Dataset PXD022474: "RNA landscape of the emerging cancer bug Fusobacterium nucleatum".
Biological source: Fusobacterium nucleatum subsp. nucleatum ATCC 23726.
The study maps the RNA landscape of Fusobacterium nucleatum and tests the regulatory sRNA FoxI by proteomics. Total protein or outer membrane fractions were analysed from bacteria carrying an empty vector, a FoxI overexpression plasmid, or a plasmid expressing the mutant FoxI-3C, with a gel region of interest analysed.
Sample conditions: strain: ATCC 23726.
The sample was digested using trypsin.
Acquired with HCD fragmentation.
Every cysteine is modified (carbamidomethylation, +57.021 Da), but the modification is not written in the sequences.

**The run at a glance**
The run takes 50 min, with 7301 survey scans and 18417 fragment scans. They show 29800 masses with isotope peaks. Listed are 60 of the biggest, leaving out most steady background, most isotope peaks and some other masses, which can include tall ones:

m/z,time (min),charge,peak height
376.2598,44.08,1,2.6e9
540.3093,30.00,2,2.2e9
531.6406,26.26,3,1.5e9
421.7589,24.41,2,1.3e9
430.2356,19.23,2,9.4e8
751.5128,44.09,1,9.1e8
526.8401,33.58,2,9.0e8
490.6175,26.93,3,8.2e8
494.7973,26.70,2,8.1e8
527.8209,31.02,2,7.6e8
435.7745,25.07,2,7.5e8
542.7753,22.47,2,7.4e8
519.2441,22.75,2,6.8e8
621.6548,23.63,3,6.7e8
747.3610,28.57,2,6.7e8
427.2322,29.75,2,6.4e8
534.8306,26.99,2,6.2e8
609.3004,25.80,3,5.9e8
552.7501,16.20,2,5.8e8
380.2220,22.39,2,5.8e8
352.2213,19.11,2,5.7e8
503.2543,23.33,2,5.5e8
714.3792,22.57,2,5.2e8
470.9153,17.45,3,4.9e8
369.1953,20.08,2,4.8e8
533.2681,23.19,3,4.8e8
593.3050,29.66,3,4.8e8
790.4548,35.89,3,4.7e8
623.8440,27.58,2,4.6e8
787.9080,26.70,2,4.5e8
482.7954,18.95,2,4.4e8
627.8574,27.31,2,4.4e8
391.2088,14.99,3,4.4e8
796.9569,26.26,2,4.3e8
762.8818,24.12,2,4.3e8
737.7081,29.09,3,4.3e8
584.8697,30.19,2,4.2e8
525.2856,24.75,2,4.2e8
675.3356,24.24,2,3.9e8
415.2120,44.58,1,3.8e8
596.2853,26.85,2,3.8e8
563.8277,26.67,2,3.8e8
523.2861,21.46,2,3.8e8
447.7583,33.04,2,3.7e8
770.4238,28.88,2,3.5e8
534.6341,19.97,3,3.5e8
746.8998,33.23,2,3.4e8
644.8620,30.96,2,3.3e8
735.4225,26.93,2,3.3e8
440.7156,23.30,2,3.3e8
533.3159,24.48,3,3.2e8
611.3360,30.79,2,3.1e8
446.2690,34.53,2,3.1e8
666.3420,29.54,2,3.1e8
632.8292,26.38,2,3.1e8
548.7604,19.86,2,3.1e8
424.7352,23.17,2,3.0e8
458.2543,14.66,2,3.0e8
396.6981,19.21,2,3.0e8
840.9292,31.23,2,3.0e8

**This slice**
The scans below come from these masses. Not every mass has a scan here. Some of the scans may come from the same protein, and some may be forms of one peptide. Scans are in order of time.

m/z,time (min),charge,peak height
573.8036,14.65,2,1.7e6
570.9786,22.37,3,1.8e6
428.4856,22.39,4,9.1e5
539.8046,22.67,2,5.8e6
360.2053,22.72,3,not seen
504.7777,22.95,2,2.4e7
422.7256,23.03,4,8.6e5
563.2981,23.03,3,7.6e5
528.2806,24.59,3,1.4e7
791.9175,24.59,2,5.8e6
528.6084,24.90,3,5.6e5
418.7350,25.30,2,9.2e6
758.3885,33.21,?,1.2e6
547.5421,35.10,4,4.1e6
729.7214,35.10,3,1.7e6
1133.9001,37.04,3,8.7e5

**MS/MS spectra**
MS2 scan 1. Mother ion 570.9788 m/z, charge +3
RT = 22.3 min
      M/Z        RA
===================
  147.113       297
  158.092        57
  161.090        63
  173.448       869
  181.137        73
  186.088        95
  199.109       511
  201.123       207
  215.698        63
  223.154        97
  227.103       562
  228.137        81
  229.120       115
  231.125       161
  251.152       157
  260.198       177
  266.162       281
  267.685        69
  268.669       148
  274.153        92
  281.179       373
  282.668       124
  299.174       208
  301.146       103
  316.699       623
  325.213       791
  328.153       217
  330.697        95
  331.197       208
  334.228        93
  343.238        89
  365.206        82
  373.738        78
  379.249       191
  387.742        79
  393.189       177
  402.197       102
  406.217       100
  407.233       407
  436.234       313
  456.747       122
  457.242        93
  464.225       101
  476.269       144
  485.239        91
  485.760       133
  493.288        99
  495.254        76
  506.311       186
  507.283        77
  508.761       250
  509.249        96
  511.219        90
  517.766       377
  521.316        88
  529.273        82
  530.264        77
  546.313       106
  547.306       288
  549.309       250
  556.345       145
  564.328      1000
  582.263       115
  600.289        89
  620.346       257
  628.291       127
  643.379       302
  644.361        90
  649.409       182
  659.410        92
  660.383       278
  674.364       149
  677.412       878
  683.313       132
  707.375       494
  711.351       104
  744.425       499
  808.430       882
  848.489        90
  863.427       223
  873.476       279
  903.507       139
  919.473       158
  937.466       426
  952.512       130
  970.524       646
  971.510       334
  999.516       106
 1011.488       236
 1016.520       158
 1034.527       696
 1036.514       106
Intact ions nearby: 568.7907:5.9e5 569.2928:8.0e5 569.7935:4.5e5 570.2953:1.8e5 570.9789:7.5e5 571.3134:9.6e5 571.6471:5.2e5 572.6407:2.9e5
Labelled peaks: 147.113 -> y1 | 260.198 -> y2 | 407.233 -> y3 | 620.346 -> y5 | 707.375 -> y6 | 808.430 -> y7 | 937.466 -> y8 | 1034.527 -> y9 | 517.766 -> y9++ | 266.162 -> b2 | 379.249 -> b3 | 493.288 -> b4 | 564.328 -> b5 | 282.668 -> b5++ | 677.412 -> b6 | 387.742 -> b7++ | 903.507 -> b8 | 343.238 -> y3-CH4SO | 556.345 -> y5-CH4SO | 643.379 -> y6-CH4SO | 744.425 -> y7-CH4SO | 873.476 -> y8-CH4SO | 919.473 -> y8-H2O | 970.524 -> y9-CH4SO | 1016.520 -> y9-H2O | 508.761 -> y9-H2O++ | 509.249 -> y9-NH3++ | 476.269 -> b4-NH3 | 546.313 -> b5-H2O | 547.306 -> b5-NH3 | 274.153 -> b5-NH3++ | 659.410 -> b6-H2O | 660.383 -> b6-NH3 | 330.697 -> b6-NH3++ | 158.092 -> internal NA-CO | 186.088 -> internal NA | 199.109 -> internal PE-CO | 223.154 -> internal HL-CO | 227.103 -> internal PE | 228.137 -> internal LN | 251.152 -> internal HL | 299.174 -> internal LNA | 328.153 -> internal PET | 402.197 -> internal TSNV | 436.234 -> internal HLNA
Top candidate: KHLNALPETSNVM[Oxidation]LK, 0.99
Protein: Fructose-bisphosphate aldolase class 1 (fda, Q8RGH3)

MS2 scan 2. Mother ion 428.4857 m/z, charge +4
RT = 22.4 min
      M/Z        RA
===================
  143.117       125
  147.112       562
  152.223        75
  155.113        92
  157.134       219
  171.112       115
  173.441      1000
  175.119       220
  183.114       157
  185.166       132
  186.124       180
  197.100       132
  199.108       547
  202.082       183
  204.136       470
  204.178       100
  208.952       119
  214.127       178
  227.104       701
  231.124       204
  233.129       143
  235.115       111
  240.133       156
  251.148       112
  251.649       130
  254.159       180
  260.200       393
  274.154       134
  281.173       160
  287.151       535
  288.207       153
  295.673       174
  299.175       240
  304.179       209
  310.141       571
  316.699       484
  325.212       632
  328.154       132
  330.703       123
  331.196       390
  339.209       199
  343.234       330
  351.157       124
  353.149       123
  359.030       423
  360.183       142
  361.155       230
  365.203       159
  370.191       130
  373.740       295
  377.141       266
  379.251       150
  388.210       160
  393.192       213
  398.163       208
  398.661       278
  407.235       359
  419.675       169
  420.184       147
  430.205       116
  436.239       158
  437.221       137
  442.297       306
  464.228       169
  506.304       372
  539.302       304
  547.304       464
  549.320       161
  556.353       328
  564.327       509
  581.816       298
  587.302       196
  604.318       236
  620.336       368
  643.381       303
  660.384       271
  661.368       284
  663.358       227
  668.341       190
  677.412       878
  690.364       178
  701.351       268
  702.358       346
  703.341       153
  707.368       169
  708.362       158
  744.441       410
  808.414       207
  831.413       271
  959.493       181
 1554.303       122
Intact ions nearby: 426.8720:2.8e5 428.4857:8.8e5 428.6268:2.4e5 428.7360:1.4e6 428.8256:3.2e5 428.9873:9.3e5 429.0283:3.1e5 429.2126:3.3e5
The same neutral mass as scan 1, in a different charge state and at about the same time. Recurring here: that scan's b5, b6, y1, y2, y3, y5, y6 and y7.
Labelled peaks: 147.112 -> y1 | 260.200 -> y2 | 407.235 -> y3 | 506.304 -> y4 | 620.336 -> y5 | 707.368 -> y6 | 808.414 -> y7 | 379.251 -> b3 | 564.327 -> b5 | 677.412 -> b6 | 339.209 -> b6++ | 343.234 -> y3-CH4SO | 643.381 -> y6-CH4SO | 547.304 -> b5-NH3 | 274.154 -> b5-NH3++ | 660.384 -> b6-NH3 | 361.155 -> internal NVM[Oxidation]
Top candidate: KHLNALPETSNVM[Oxidation]LK, 0.99
Protein: Fructose-bisphosphate aldolase class 1 (fda, Q8RGH3)

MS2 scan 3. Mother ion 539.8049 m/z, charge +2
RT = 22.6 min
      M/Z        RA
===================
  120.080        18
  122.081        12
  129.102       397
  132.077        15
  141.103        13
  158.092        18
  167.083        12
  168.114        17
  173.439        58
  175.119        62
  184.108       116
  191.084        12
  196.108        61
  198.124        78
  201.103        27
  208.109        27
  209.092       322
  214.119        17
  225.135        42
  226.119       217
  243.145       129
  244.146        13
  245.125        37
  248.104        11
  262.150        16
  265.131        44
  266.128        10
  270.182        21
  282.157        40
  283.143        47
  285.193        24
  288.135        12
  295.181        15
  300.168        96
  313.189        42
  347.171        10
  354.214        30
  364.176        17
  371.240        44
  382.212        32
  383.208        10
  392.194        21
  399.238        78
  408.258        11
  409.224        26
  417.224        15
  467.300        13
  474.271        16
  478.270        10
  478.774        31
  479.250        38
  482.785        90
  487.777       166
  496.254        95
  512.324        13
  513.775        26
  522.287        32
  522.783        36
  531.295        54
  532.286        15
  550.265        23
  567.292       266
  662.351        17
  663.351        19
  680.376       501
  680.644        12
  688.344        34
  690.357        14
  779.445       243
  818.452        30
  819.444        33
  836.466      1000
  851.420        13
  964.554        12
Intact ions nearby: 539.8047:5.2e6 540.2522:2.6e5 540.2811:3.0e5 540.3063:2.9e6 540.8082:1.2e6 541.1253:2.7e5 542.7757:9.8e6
Labelled peaks: 175.119 -> y1 | 262.150 -> y2 | 409.224 -> y3 | 496.254 -> y4 | 567.292 -> y5 | 680.376 -> y6 | 779.445 -> y7 | 836.466 -> y8 | 964.554 -> y9 | 482.785 -> y9++ | 243.145 -> b2 | 300.168 -> b3 | 399.238 -> b4 | 512.324 -> b5 | 158.092 -> y1-NH3 | 245.125 -> y2-NH3 | 392.194 -> y3-NH3 | 550.265 -> y5-NH3 | 663.351 -> y6-NH3 | 818.452 -> y8-H2O | 819.444 -> y8-NH3 | 474.271 -> y9-NH3++ | 225.135 -> b2-H2O | 226.119 -> b2-NH3 | 282.157 -> b3-H2O | 283.143 -> b3-NH3 | 382.212 -> b4-NH3 | 371.240 -> a4 | 531.295 -> precursor-NH3++ | 270.182 -> internal GVI | 285.193 -> internal KGV | 120.080 -> F immonium
Top candidate: NKGVIASFSR, 0.99
Protein: Fructose-bisphosphate aldolase class 1 (fda, Q8RGH3)

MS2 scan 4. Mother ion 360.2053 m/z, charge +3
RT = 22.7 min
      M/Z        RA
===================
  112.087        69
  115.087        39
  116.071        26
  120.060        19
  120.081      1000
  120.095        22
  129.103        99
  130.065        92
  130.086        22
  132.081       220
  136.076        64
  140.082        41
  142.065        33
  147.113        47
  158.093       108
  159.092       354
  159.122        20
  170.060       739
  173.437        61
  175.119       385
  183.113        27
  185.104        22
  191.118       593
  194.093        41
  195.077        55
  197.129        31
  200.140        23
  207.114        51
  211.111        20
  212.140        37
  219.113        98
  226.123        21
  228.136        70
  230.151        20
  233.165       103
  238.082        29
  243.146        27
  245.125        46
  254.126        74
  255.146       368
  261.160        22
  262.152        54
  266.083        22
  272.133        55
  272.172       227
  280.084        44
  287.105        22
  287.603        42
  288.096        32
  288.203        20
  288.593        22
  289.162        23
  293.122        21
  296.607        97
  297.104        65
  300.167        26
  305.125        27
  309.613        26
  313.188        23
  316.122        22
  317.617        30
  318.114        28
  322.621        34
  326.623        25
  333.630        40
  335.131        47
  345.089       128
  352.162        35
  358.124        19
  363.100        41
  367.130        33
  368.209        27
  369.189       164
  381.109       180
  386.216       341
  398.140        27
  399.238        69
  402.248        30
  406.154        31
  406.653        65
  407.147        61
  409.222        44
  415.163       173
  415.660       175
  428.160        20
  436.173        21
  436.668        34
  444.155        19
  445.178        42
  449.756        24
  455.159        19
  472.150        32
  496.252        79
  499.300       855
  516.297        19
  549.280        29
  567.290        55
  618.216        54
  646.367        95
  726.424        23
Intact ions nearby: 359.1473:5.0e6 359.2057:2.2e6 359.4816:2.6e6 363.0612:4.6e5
Same neutral mass as scan 3, in a different charge state and at about the same time. Recurring here: that scan's b2, b3, b4, y1, y2, y3, y4 and y5.
Labelled peaks: 175.119 -> y1 | 262.152 -> y2 | 409.222 -> y3 | 496.252 -> y4 | 567.290 -> y5 | 243.146 -> b2 | 300.167 -> b3 | 399.238 -> b4 | 158.093 -> y1-NH3 | 245.125 -> y2-NH3 | 549.280 -> y5-H2O | 226.123 -> b2-NH3 | 191.118 -> b4-H2O++ | 272.172 -> a3 | 112.087 -> R-NH3 immonium | 120.081 -> F immonium
Top candidate: NKGVIASFSR, 0.99
Protein: Fructose-bisphosphate aldolase class 1 (fda, Q8RGH3)

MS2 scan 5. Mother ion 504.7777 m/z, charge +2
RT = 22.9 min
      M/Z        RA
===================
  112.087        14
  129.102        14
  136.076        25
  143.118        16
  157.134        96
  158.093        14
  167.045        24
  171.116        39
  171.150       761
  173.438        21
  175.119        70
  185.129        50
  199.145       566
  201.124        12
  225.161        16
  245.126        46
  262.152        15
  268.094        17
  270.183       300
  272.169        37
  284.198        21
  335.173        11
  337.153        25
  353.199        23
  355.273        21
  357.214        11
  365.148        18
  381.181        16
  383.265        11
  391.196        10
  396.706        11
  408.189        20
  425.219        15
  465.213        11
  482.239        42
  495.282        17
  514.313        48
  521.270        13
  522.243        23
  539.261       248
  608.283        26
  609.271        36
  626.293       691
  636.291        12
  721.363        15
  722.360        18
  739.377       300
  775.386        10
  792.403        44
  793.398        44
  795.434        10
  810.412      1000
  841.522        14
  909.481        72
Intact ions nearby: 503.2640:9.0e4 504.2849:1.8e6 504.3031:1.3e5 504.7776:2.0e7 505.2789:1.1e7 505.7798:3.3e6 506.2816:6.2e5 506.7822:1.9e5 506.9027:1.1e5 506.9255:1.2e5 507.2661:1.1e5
Labelled peaks: 175.119 -> y1 | 262.152 -> y2 | 425.219 -> y3 | 482.239 -> y4 | 539.261 -> y5 | 626.293 -> y6 | 739.377 -> y7 | 810.412 -> y8 | 909.481 -> y9 | 199.145 -> b2 | 270.183 -> b3 | 383.265 -> b4 | 158.093 -> y1-NH3 | 245.126 -> y2-NH3 | 408.189 -> y3-NH3 | 465.213 -> y4-NH3 | 608.283 -> y6-H2O | 609.271 -> y6-NH3 | 721.363 -> y7-H2O | 792.403 -> y8-H2O | 396.706 -> y8-H2O++ | 171.150 -> a2 | 355.273 -> a4 | 157.134 -> internal AL-CO | 185.129 -> internal AL | 201.124 -> internal LS | 284.198 -> internal VAL | 365.148 -> internal SGGY | 112.087 -> R-NH3 immonium | 136.076 -> Y immonium
Top candidate: VVALSGGYSR, 0.99
Protein: Fructose-bisphosphate aldolase class 1 (fda, Q8RGH3)

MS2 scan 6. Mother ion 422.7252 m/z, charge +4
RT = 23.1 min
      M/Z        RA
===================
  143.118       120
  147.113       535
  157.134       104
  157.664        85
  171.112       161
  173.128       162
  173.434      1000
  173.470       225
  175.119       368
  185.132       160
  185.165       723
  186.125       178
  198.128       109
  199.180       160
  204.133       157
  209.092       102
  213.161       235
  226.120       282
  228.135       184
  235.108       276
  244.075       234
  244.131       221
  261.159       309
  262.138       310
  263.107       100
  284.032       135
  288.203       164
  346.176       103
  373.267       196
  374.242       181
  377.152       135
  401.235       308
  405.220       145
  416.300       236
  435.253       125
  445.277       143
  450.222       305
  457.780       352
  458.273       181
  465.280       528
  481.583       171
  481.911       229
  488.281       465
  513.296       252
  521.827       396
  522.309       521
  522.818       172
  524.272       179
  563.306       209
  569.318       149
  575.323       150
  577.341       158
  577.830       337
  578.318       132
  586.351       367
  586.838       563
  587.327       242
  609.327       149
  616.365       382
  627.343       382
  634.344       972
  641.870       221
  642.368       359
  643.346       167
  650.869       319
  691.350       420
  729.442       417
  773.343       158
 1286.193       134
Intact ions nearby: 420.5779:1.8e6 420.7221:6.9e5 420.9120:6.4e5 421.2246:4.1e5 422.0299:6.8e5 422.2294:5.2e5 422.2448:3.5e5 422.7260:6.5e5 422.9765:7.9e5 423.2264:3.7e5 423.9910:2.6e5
Labelled peaks: 147.113 -> y1 | 416.300 -> y3 | 465.280 -> y7++ | 521.827 -> y8++ | 586.351 -> y9++ | 650.869 -> y10++ | 228.135 -> b2 | 642.368 -> y5-H2O | 643.346 -> y5-NH3 | 577.341 -> y9-H2O++ | 577.830 -> y9-NH3++ | 641.870 -> y10-H2O++
Top candidate: VQCEEILRDEIRK, 0.95
Protein: Fructose-bisphosphate aldolase class 1 (fda, Q8RGH3)

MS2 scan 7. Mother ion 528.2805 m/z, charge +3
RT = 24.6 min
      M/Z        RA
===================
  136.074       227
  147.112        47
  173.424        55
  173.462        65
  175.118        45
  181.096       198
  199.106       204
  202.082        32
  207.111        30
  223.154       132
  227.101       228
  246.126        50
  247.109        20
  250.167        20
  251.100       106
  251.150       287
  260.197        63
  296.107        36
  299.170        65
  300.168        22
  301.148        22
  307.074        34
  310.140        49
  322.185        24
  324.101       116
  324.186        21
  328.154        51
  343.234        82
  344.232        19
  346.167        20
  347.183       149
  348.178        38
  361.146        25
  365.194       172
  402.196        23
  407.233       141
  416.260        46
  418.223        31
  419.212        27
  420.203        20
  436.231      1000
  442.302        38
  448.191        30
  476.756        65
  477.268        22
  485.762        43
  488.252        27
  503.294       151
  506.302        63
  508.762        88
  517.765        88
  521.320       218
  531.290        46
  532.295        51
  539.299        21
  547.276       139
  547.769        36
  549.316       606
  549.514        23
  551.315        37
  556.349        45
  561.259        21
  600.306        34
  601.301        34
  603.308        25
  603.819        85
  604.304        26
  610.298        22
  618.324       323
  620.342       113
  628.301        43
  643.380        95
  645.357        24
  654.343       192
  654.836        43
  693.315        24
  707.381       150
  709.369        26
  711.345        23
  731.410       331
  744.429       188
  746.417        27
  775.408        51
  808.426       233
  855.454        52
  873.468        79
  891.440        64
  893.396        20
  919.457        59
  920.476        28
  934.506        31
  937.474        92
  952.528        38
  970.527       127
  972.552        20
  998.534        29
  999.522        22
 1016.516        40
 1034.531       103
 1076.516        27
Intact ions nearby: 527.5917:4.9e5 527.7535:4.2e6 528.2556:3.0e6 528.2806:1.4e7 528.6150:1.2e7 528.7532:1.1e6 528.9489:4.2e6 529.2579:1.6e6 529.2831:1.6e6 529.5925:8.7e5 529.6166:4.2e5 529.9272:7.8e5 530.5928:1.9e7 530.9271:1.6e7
Relative to scan 2, this peptide measures about 128.09 Da lighter. Shared peaks include scan 2's y1, y2, y3, y4, y5, y6 and y7. Shifted by that mass: that scan's b3 to 251.150 (b2 here), b5 to 436.231 (b4 here), b6 to 549.316 (b5 here).
Labelled peaks: 147.112 -> y1 | 260.197 -> y2 | 407.233 -> y3 | 506.302 -> y4 | 620.342 -> y5 | 707.381 -> y6 | 808.426 -> y7 | 937.474 -> y8 | 1034.531 -> y9 | 517.765 -> y9++ | 251.150 -> b2 | 365.194 -> b3 | 436.231 -> b4 | 549.316 -> b5 | 775.408 -> b7 | 343.234 -> y3-CH4SO | 442.302 -> y4-CH4SO | 556.349 -> y5-CH4SO | 603.308 -> y5-NH3 | 643.380 -> y6-CH4SO | 744.429 -> y7-CH4SO | 873.468 -> y8-CH4SO | 919.457 -> y8-H2O | 970.527 -> y9-CH4SO | 1016.516 -> y9-H2O | 485.762 -> y9-CH4SO++ | 508.762 -> y9-H2O++ | 601.301 -> y11-NH3++ | 347.183 -> b3-H2O | 418.223 -> b4-H2O | 532.295 -> b5-NH3 | 223.154 -> a2 | 521.320 -> a5 | 199.106 -> internal PE-CO | 202.082 -> internal SN | 227.101 -> internal PE | 247.109 -> internal VM[Oxidation] | 299.170 -> internal LNA | 310.140 -> internal PET-H2O | 328.154 -> internal PET | 402.196 -> internal TSNV | 448.191 -> internal SNVM[Oxidation]
Top candidate: HLNALPETSNVM[Oxidation]LK, 0.99
Protein: Fructose-bisphosphate aldolase class 1 (fda, Q8RGH3)

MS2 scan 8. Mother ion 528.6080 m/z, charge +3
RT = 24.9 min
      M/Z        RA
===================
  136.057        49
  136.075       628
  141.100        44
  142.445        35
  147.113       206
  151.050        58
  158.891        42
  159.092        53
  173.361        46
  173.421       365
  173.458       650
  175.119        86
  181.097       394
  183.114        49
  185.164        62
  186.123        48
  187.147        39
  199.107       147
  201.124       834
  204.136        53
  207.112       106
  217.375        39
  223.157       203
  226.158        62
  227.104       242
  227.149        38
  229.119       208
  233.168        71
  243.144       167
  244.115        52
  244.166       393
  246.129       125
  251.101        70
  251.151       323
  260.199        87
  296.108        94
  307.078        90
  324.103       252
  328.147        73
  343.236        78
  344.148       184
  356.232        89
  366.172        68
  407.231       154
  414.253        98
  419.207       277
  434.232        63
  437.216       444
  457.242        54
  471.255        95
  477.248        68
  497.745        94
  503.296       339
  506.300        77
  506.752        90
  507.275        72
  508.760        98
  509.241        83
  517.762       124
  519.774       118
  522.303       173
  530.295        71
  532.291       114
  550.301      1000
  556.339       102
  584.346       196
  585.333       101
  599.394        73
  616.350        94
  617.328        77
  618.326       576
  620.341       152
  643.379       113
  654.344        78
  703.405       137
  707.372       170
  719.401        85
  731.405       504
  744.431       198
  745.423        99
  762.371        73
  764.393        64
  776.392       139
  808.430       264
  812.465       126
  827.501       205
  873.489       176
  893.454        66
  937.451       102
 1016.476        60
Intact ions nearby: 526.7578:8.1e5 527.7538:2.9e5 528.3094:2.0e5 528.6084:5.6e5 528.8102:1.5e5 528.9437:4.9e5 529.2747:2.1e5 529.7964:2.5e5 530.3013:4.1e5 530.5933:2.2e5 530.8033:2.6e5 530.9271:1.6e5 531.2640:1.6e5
Compared with scan 7, the neutral mass is about 0.98 Da heavier. Recurring here: that scan's y1, y2, y3, y4, y5, y6, y7 and y9++. Moved by the same mass: that scan's b3 to 366.172, b4 to 437.216, b5 to 550.301, b7 to 776.392.
Labelled peaks: 147.113 -> y1 | 260.199 -> y2 | 407.231 -> y3 | 506.300 -> y4 | 620.341 -> y5 | 707.372 -> y6 | 808.430 -> y7 | 937.451 -> y8 | 517.762 -> y9++ | 251.151 -> b2 | 366.172 -> b3 | 437.216 -> b4 | 550.301 -> b5 | 776.392 -> b7 | 343.236 -> y3-CH4SO | 643.379 -> y6-CH4SO | 508.760 -> y9-H2O++ | 509.241 -> y9-NH3++ | 419.207 -> b4-H2O | 532.291 -> b5-H2O | 223.157 -> a2 | 522.303 -> a5 | 507.275 -> precursor-CH4SO+++ | 328.147 -> internal PET
Top candidate: HLN[Deamidated]ALPETSNVM[Oxidation]LK, 0.98
Protein: Fructose-bisphosphate aldolase class 1 (fda, Q8RGH3)

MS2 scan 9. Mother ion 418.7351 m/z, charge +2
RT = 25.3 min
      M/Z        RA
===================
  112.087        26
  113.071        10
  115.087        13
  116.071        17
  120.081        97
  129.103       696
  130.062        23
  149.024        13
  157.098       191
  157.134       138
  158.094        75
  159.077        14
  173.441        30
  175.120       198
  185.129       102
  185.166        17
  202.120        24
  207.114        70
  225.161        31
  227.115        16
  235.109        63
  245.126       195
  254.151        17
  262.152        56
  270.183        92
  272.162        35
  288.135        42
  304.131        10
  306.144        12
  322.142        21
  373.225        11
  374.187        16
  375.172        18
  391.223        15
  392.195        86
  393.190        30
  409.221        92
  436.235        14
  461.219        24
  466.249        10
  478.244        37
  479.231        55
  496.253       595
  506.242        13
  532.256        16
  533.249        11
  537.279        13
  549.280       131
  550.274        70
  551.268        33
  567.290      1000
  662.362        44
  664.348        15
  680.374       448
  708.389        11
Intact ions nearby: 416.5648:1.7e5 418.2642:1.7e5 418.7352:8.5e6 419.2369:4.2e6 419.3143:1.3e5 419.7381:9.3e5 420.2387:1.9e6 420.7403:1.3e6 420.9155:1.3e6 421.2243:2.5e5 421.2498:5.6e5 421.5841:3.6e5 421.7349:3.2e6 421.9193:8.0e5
Against scan 4, this peptide measures about 242.14 Da lighter. Recurring here: that scan's y1, y2, y3, y4 and y5. Moved by the same mass: scan 4's b4 to 157.098 (b2 here).
Labelled peaks: 175.120 -> y1 | 262.152 -> y2 | 409.221 -> y3 | 496.253 -> y4 | 567.290 -> y5 | 680.374 -> y6 | 157.098 -> b2 | 270.183 -> b3 | 158.094 -> y1-NH3 | 245.126 -> y2-NH3 | 392.195 -> y3-NH3 | 478.244 -> y4-H2O | 479.231 -> y4-NH3 | 549.280 -> y5-H2O | 129.103 -> a2 | 157.134 -> internal IA-CO | 159.077 -> internal AS | 185.129 -> internal IA | 207.114 -> internal SF-CO | 235.109 -> internal SF | 254.151 -> internal IAS-H2O | 272.162 -> internal IAS | 288.135 -> internal ASF-H2O | 304.131 -> internal SFS-H2O | 306.144 -> internal ASF | 322.142 -> internal SFS | 112.087 -> R-NH3 immonium | 120.081 -> F immonium
Top candidate: GVIASFSR, 0.99
Protein: Fructose-bisphosphate aldolase class 1 (fda, Q8RGH3)

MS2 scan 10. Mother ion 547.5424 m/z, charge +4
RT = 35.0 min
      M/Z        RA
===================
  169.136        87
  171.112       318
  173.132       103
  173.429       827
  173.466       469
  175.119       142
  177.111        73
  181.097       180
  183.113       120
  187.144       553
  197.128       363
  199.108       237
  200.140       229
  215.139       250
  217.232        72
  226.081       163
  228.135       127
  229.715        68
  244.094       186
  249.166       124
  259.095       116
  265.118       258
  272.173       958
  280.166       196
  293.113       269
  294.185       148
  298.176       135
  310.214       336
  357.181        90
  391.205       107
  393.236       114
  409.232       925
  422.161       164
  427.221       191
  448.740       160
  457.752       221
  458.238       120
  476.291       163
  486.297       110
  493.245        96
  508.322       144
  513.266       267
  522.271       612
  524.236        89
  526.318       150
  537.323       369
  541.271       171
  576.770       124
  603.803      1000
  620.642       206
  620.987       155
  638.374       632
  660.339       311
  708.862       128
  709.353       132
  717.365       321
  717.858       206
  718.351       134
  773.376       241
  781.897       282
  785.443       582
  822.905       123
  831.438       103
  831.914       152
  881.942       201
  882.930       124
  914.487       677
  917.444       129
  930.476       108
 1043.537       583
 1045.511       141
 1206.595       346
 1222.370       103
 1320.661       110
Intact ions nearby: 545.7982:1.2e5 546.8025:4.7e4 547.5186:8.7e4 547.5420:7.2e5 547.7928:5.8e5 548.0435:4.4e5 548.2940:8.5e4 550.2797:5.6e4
Labelled peaks: 175.119 -> y1 | 272.173 -> y2 | 409.232 -> y3 | 537.323 -> y4 | 638.374 -> y5 | 785.443 -> y6 | 914.487 -> y7 | 457.752 -> y7++ | 1043.537 -> y8 | 522.271 -> y8++ | 1206.595 -> y9 | 603.803 -> y9++ | 660.339 -> y10++ | 717.365 -> y11++ | 781.897 -> y12++ | 881.942 -> y14++ | 930.476 -> y15++ | 620.642 -> y15+++ | 215.139 -> b2 | 526.318 -> b5 | 448.740 -> y7-H2O++ | 513.266 -> y8-H2O++ | 708.862 -> y11-NH3++ | 773.376 -> y12-NH3++ | 822.905 -> y13-NH3++ | 197.128 -> b2-H2O | 310.214 -> b3-H2O | 508.322 -> b5-H2O | 187.144 -> a2 | 171.112 -> internal PT-CO | 181.097 -> internal PT-H2O | 199.108 -> internal PT | 200.140 -> internal NL-CO | 226.081 -> internal EN-H2O | 228.135 -> internal NL | 244.094 -> internal EN | 259.095 -> internal EE | 265.118 -> internal YE-CO | 280.166 -> internal PTV-H2O | 293.113 -> internal YE | 298.176 -> internal PTV | 357.181 -> internal ENL | 427.221 -> internal PTVE
Top candidate: LTLPTVENLYEEFTKHPR, 0.99
Protein: Fructose-bisphosphate aldolase class 1 (fda, Q8RGH3)

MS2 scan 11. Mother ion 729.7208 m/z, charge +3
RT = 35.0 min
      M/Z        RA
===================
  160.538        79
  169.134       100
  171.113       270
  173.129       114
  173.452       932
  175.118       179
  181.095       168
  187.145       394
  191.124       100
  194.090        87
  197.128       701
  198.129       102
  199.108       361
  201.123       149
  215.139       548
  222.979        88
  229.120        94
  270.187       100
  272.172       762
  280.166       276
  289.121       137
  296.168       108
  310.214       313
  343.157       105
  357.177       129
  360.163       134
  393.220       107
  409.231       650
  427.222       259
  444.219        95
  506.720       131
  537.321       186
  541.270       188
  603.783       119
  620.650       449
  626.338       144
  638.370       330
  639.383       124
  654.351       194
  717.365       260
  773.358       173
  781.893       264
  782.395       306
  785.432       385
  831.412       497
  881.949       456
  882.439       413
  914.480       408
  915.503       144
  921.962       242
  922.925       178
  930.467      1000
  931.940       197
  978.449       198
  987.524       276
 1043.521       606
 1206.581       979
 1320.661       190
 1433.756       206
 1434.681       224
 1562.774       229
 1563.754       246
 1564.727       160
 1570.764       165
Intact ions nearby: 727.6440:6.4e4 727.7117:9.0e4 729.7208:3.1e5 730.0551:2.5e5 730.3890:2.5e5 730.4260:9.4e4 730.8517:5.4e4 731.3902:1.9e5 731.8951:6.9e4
The same neutral mass as scan 10, in a different charge state and at about the same time. Recurring here: scan 10's y7, y8, y9, y11++, y12++, y14++, y15++ and y15+++.
Labelled peaks: 175.118 -> y1 | 272.172 -> y2 | 409.231 -> y3 | 537.321 -> y4 | 638.370 -> y5 | 785.432 -> y6 | 393.220 -> y6++ | 914.480 -> y7 | 1043.521 -> y8 | 1206.581 -> y9 | 717.365 -> y11++ | 1562.774 -> y12 | 781.893 -> y12++ | 831.412 -> y13++ | 881.949 -> y14++ | 930.467 -> y15++ | 620.650 -> y15+++ | 215.139 -> b2 | 773.358 -> y12-NH3++ | 921.962 -> y15-NH3++ | 197.128 -> b2-H2O | 310.214 -> b3-H2O | 187.145 -> a2 | 171.113 -> internal PT-CO | 173.129 -> internal TV-CO | 181.095 -> internal PT-H2O | 199.108 -> internal PT | 201.123 -> internal TV | 229.120 -> internal VE | 343.157 -> internal VEN | 357.177 -> internal ENL | 782.395 -> y12++ isotope
Top candidate: LTLPTVENLYEEFTKHPR, 0.99
Protein: Fructose-bisphosphate aldolase class 1 (fda, Q8RGH3)

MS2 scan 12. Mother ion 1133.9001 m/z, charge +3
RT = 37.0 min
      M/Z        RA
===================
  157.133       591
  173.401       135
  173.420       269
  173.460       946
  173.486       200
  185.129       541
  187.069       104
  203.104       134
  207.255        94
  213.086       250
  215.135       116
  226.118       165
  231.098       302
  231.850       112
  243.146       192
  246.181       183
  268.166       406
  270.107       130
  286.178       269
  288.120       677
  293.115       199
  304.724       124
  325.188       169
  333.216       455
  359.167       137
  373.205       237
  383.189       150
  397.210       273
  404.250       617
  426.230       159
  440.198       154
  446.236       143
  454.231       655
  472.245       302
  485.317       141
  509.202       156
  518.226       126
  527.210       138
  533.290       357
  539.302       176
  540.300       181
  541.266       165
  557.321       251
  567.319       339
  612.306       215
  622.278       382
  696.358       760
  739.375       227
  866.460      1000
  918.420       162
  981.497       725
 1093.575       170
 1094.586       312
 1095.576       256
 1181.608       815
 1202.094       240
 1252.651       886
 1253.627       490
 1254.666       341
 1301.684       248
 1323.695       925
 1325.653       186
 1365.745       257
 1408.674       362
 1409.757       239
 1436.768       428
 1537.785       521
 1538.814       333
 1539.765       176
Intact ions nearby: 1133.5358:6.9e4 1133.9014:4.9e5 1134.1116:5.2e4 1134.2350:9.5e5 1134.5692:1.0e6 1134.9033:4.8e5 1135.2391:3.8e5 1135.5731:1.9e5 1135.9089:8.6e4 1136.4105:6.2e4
Labelled peaks: 246.181 -> y2 | 333.216 -> y3 | 404.250 -> y4 | 533.290 -> y5 | 696.358 -> y6 | 866.460 -> y8 | 981.497 -> y9 | 1094.586 -> y10 | 1181.608 -> y11 | 1252.651 -> y12 | 1323.695 -> y13 | 1436.768 -> y14 | 1537.785 -> y15 | 185.129 -> b2 | 286.178 -> b3 | 472.245 -> b5 | 268.166 -> b3-H2O | 397.210 -> b4-H2O | 454.231 -> b5-H2O | 567.319 -> b6-H2O | 157.133 -> a2 | 203.104 -> internal TE-CO | 213.086 -> internal TE-H2O | 231.098 -> internal TE | 243.146 -> internal NK | 270.107 -> internal TEG-H2O | 288.120 -> internal TEG | 293.115 -> internal YE
Top candidate: ALTEGLSAQQTDEEFNKTLAASIDGIYEASVK, 0.99
Protein: Fructose-bisphosphate aldolase class 1 (fda, Q8RGH3)

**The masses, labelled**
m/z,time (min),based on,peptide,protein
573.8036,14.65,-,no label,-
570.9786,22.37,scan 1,KHLNALPETSNVM[Oxidation]LK,fda
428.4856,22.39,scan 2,KHLNALPETSNVM[Oxidation]LK,fda
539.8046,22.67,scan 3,NKGVIASFSR,fda
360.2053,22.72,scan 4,NKGVIASFSR,fda
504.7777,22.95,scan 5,VVALSGGYSR,fda
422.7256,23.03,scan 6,VQCEEILRDEIRK,fda
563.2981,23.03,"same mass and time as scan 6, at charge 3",VQCEEILRDEIRK,fda
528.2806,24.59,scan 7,HLNALPETSNVM[Oxidation]LK,fda
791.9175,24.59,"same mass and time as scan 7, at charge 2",HLNALPETSNVM[Oxidation]LK,fda
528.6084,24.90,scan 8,HLN[Deamidated]ALPETSNVM[Oxidation]LK,fda
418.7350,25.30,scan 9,GVIASFSR,fda
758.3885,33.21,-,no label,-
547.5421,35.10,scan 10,LTLPTVENLYEEFTKHPR,fda
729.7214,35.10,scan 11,LTLPTVENLYEEFTKHPR,fda
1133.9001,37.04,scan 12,ALTEGLSAQQTDEEFNKTLAASIDGIYEASVK,fda

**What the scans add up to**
- Scans 1, 2, 3, 4, 5, 6, 7, 8, 9, 10, 11 and 12: 8 peptides of Fructose-bisphosphate aldolase class 1 (fda, Q8RGH3). These scans cover residues 187-231, 235-244 and 254-295 of its 295 residues.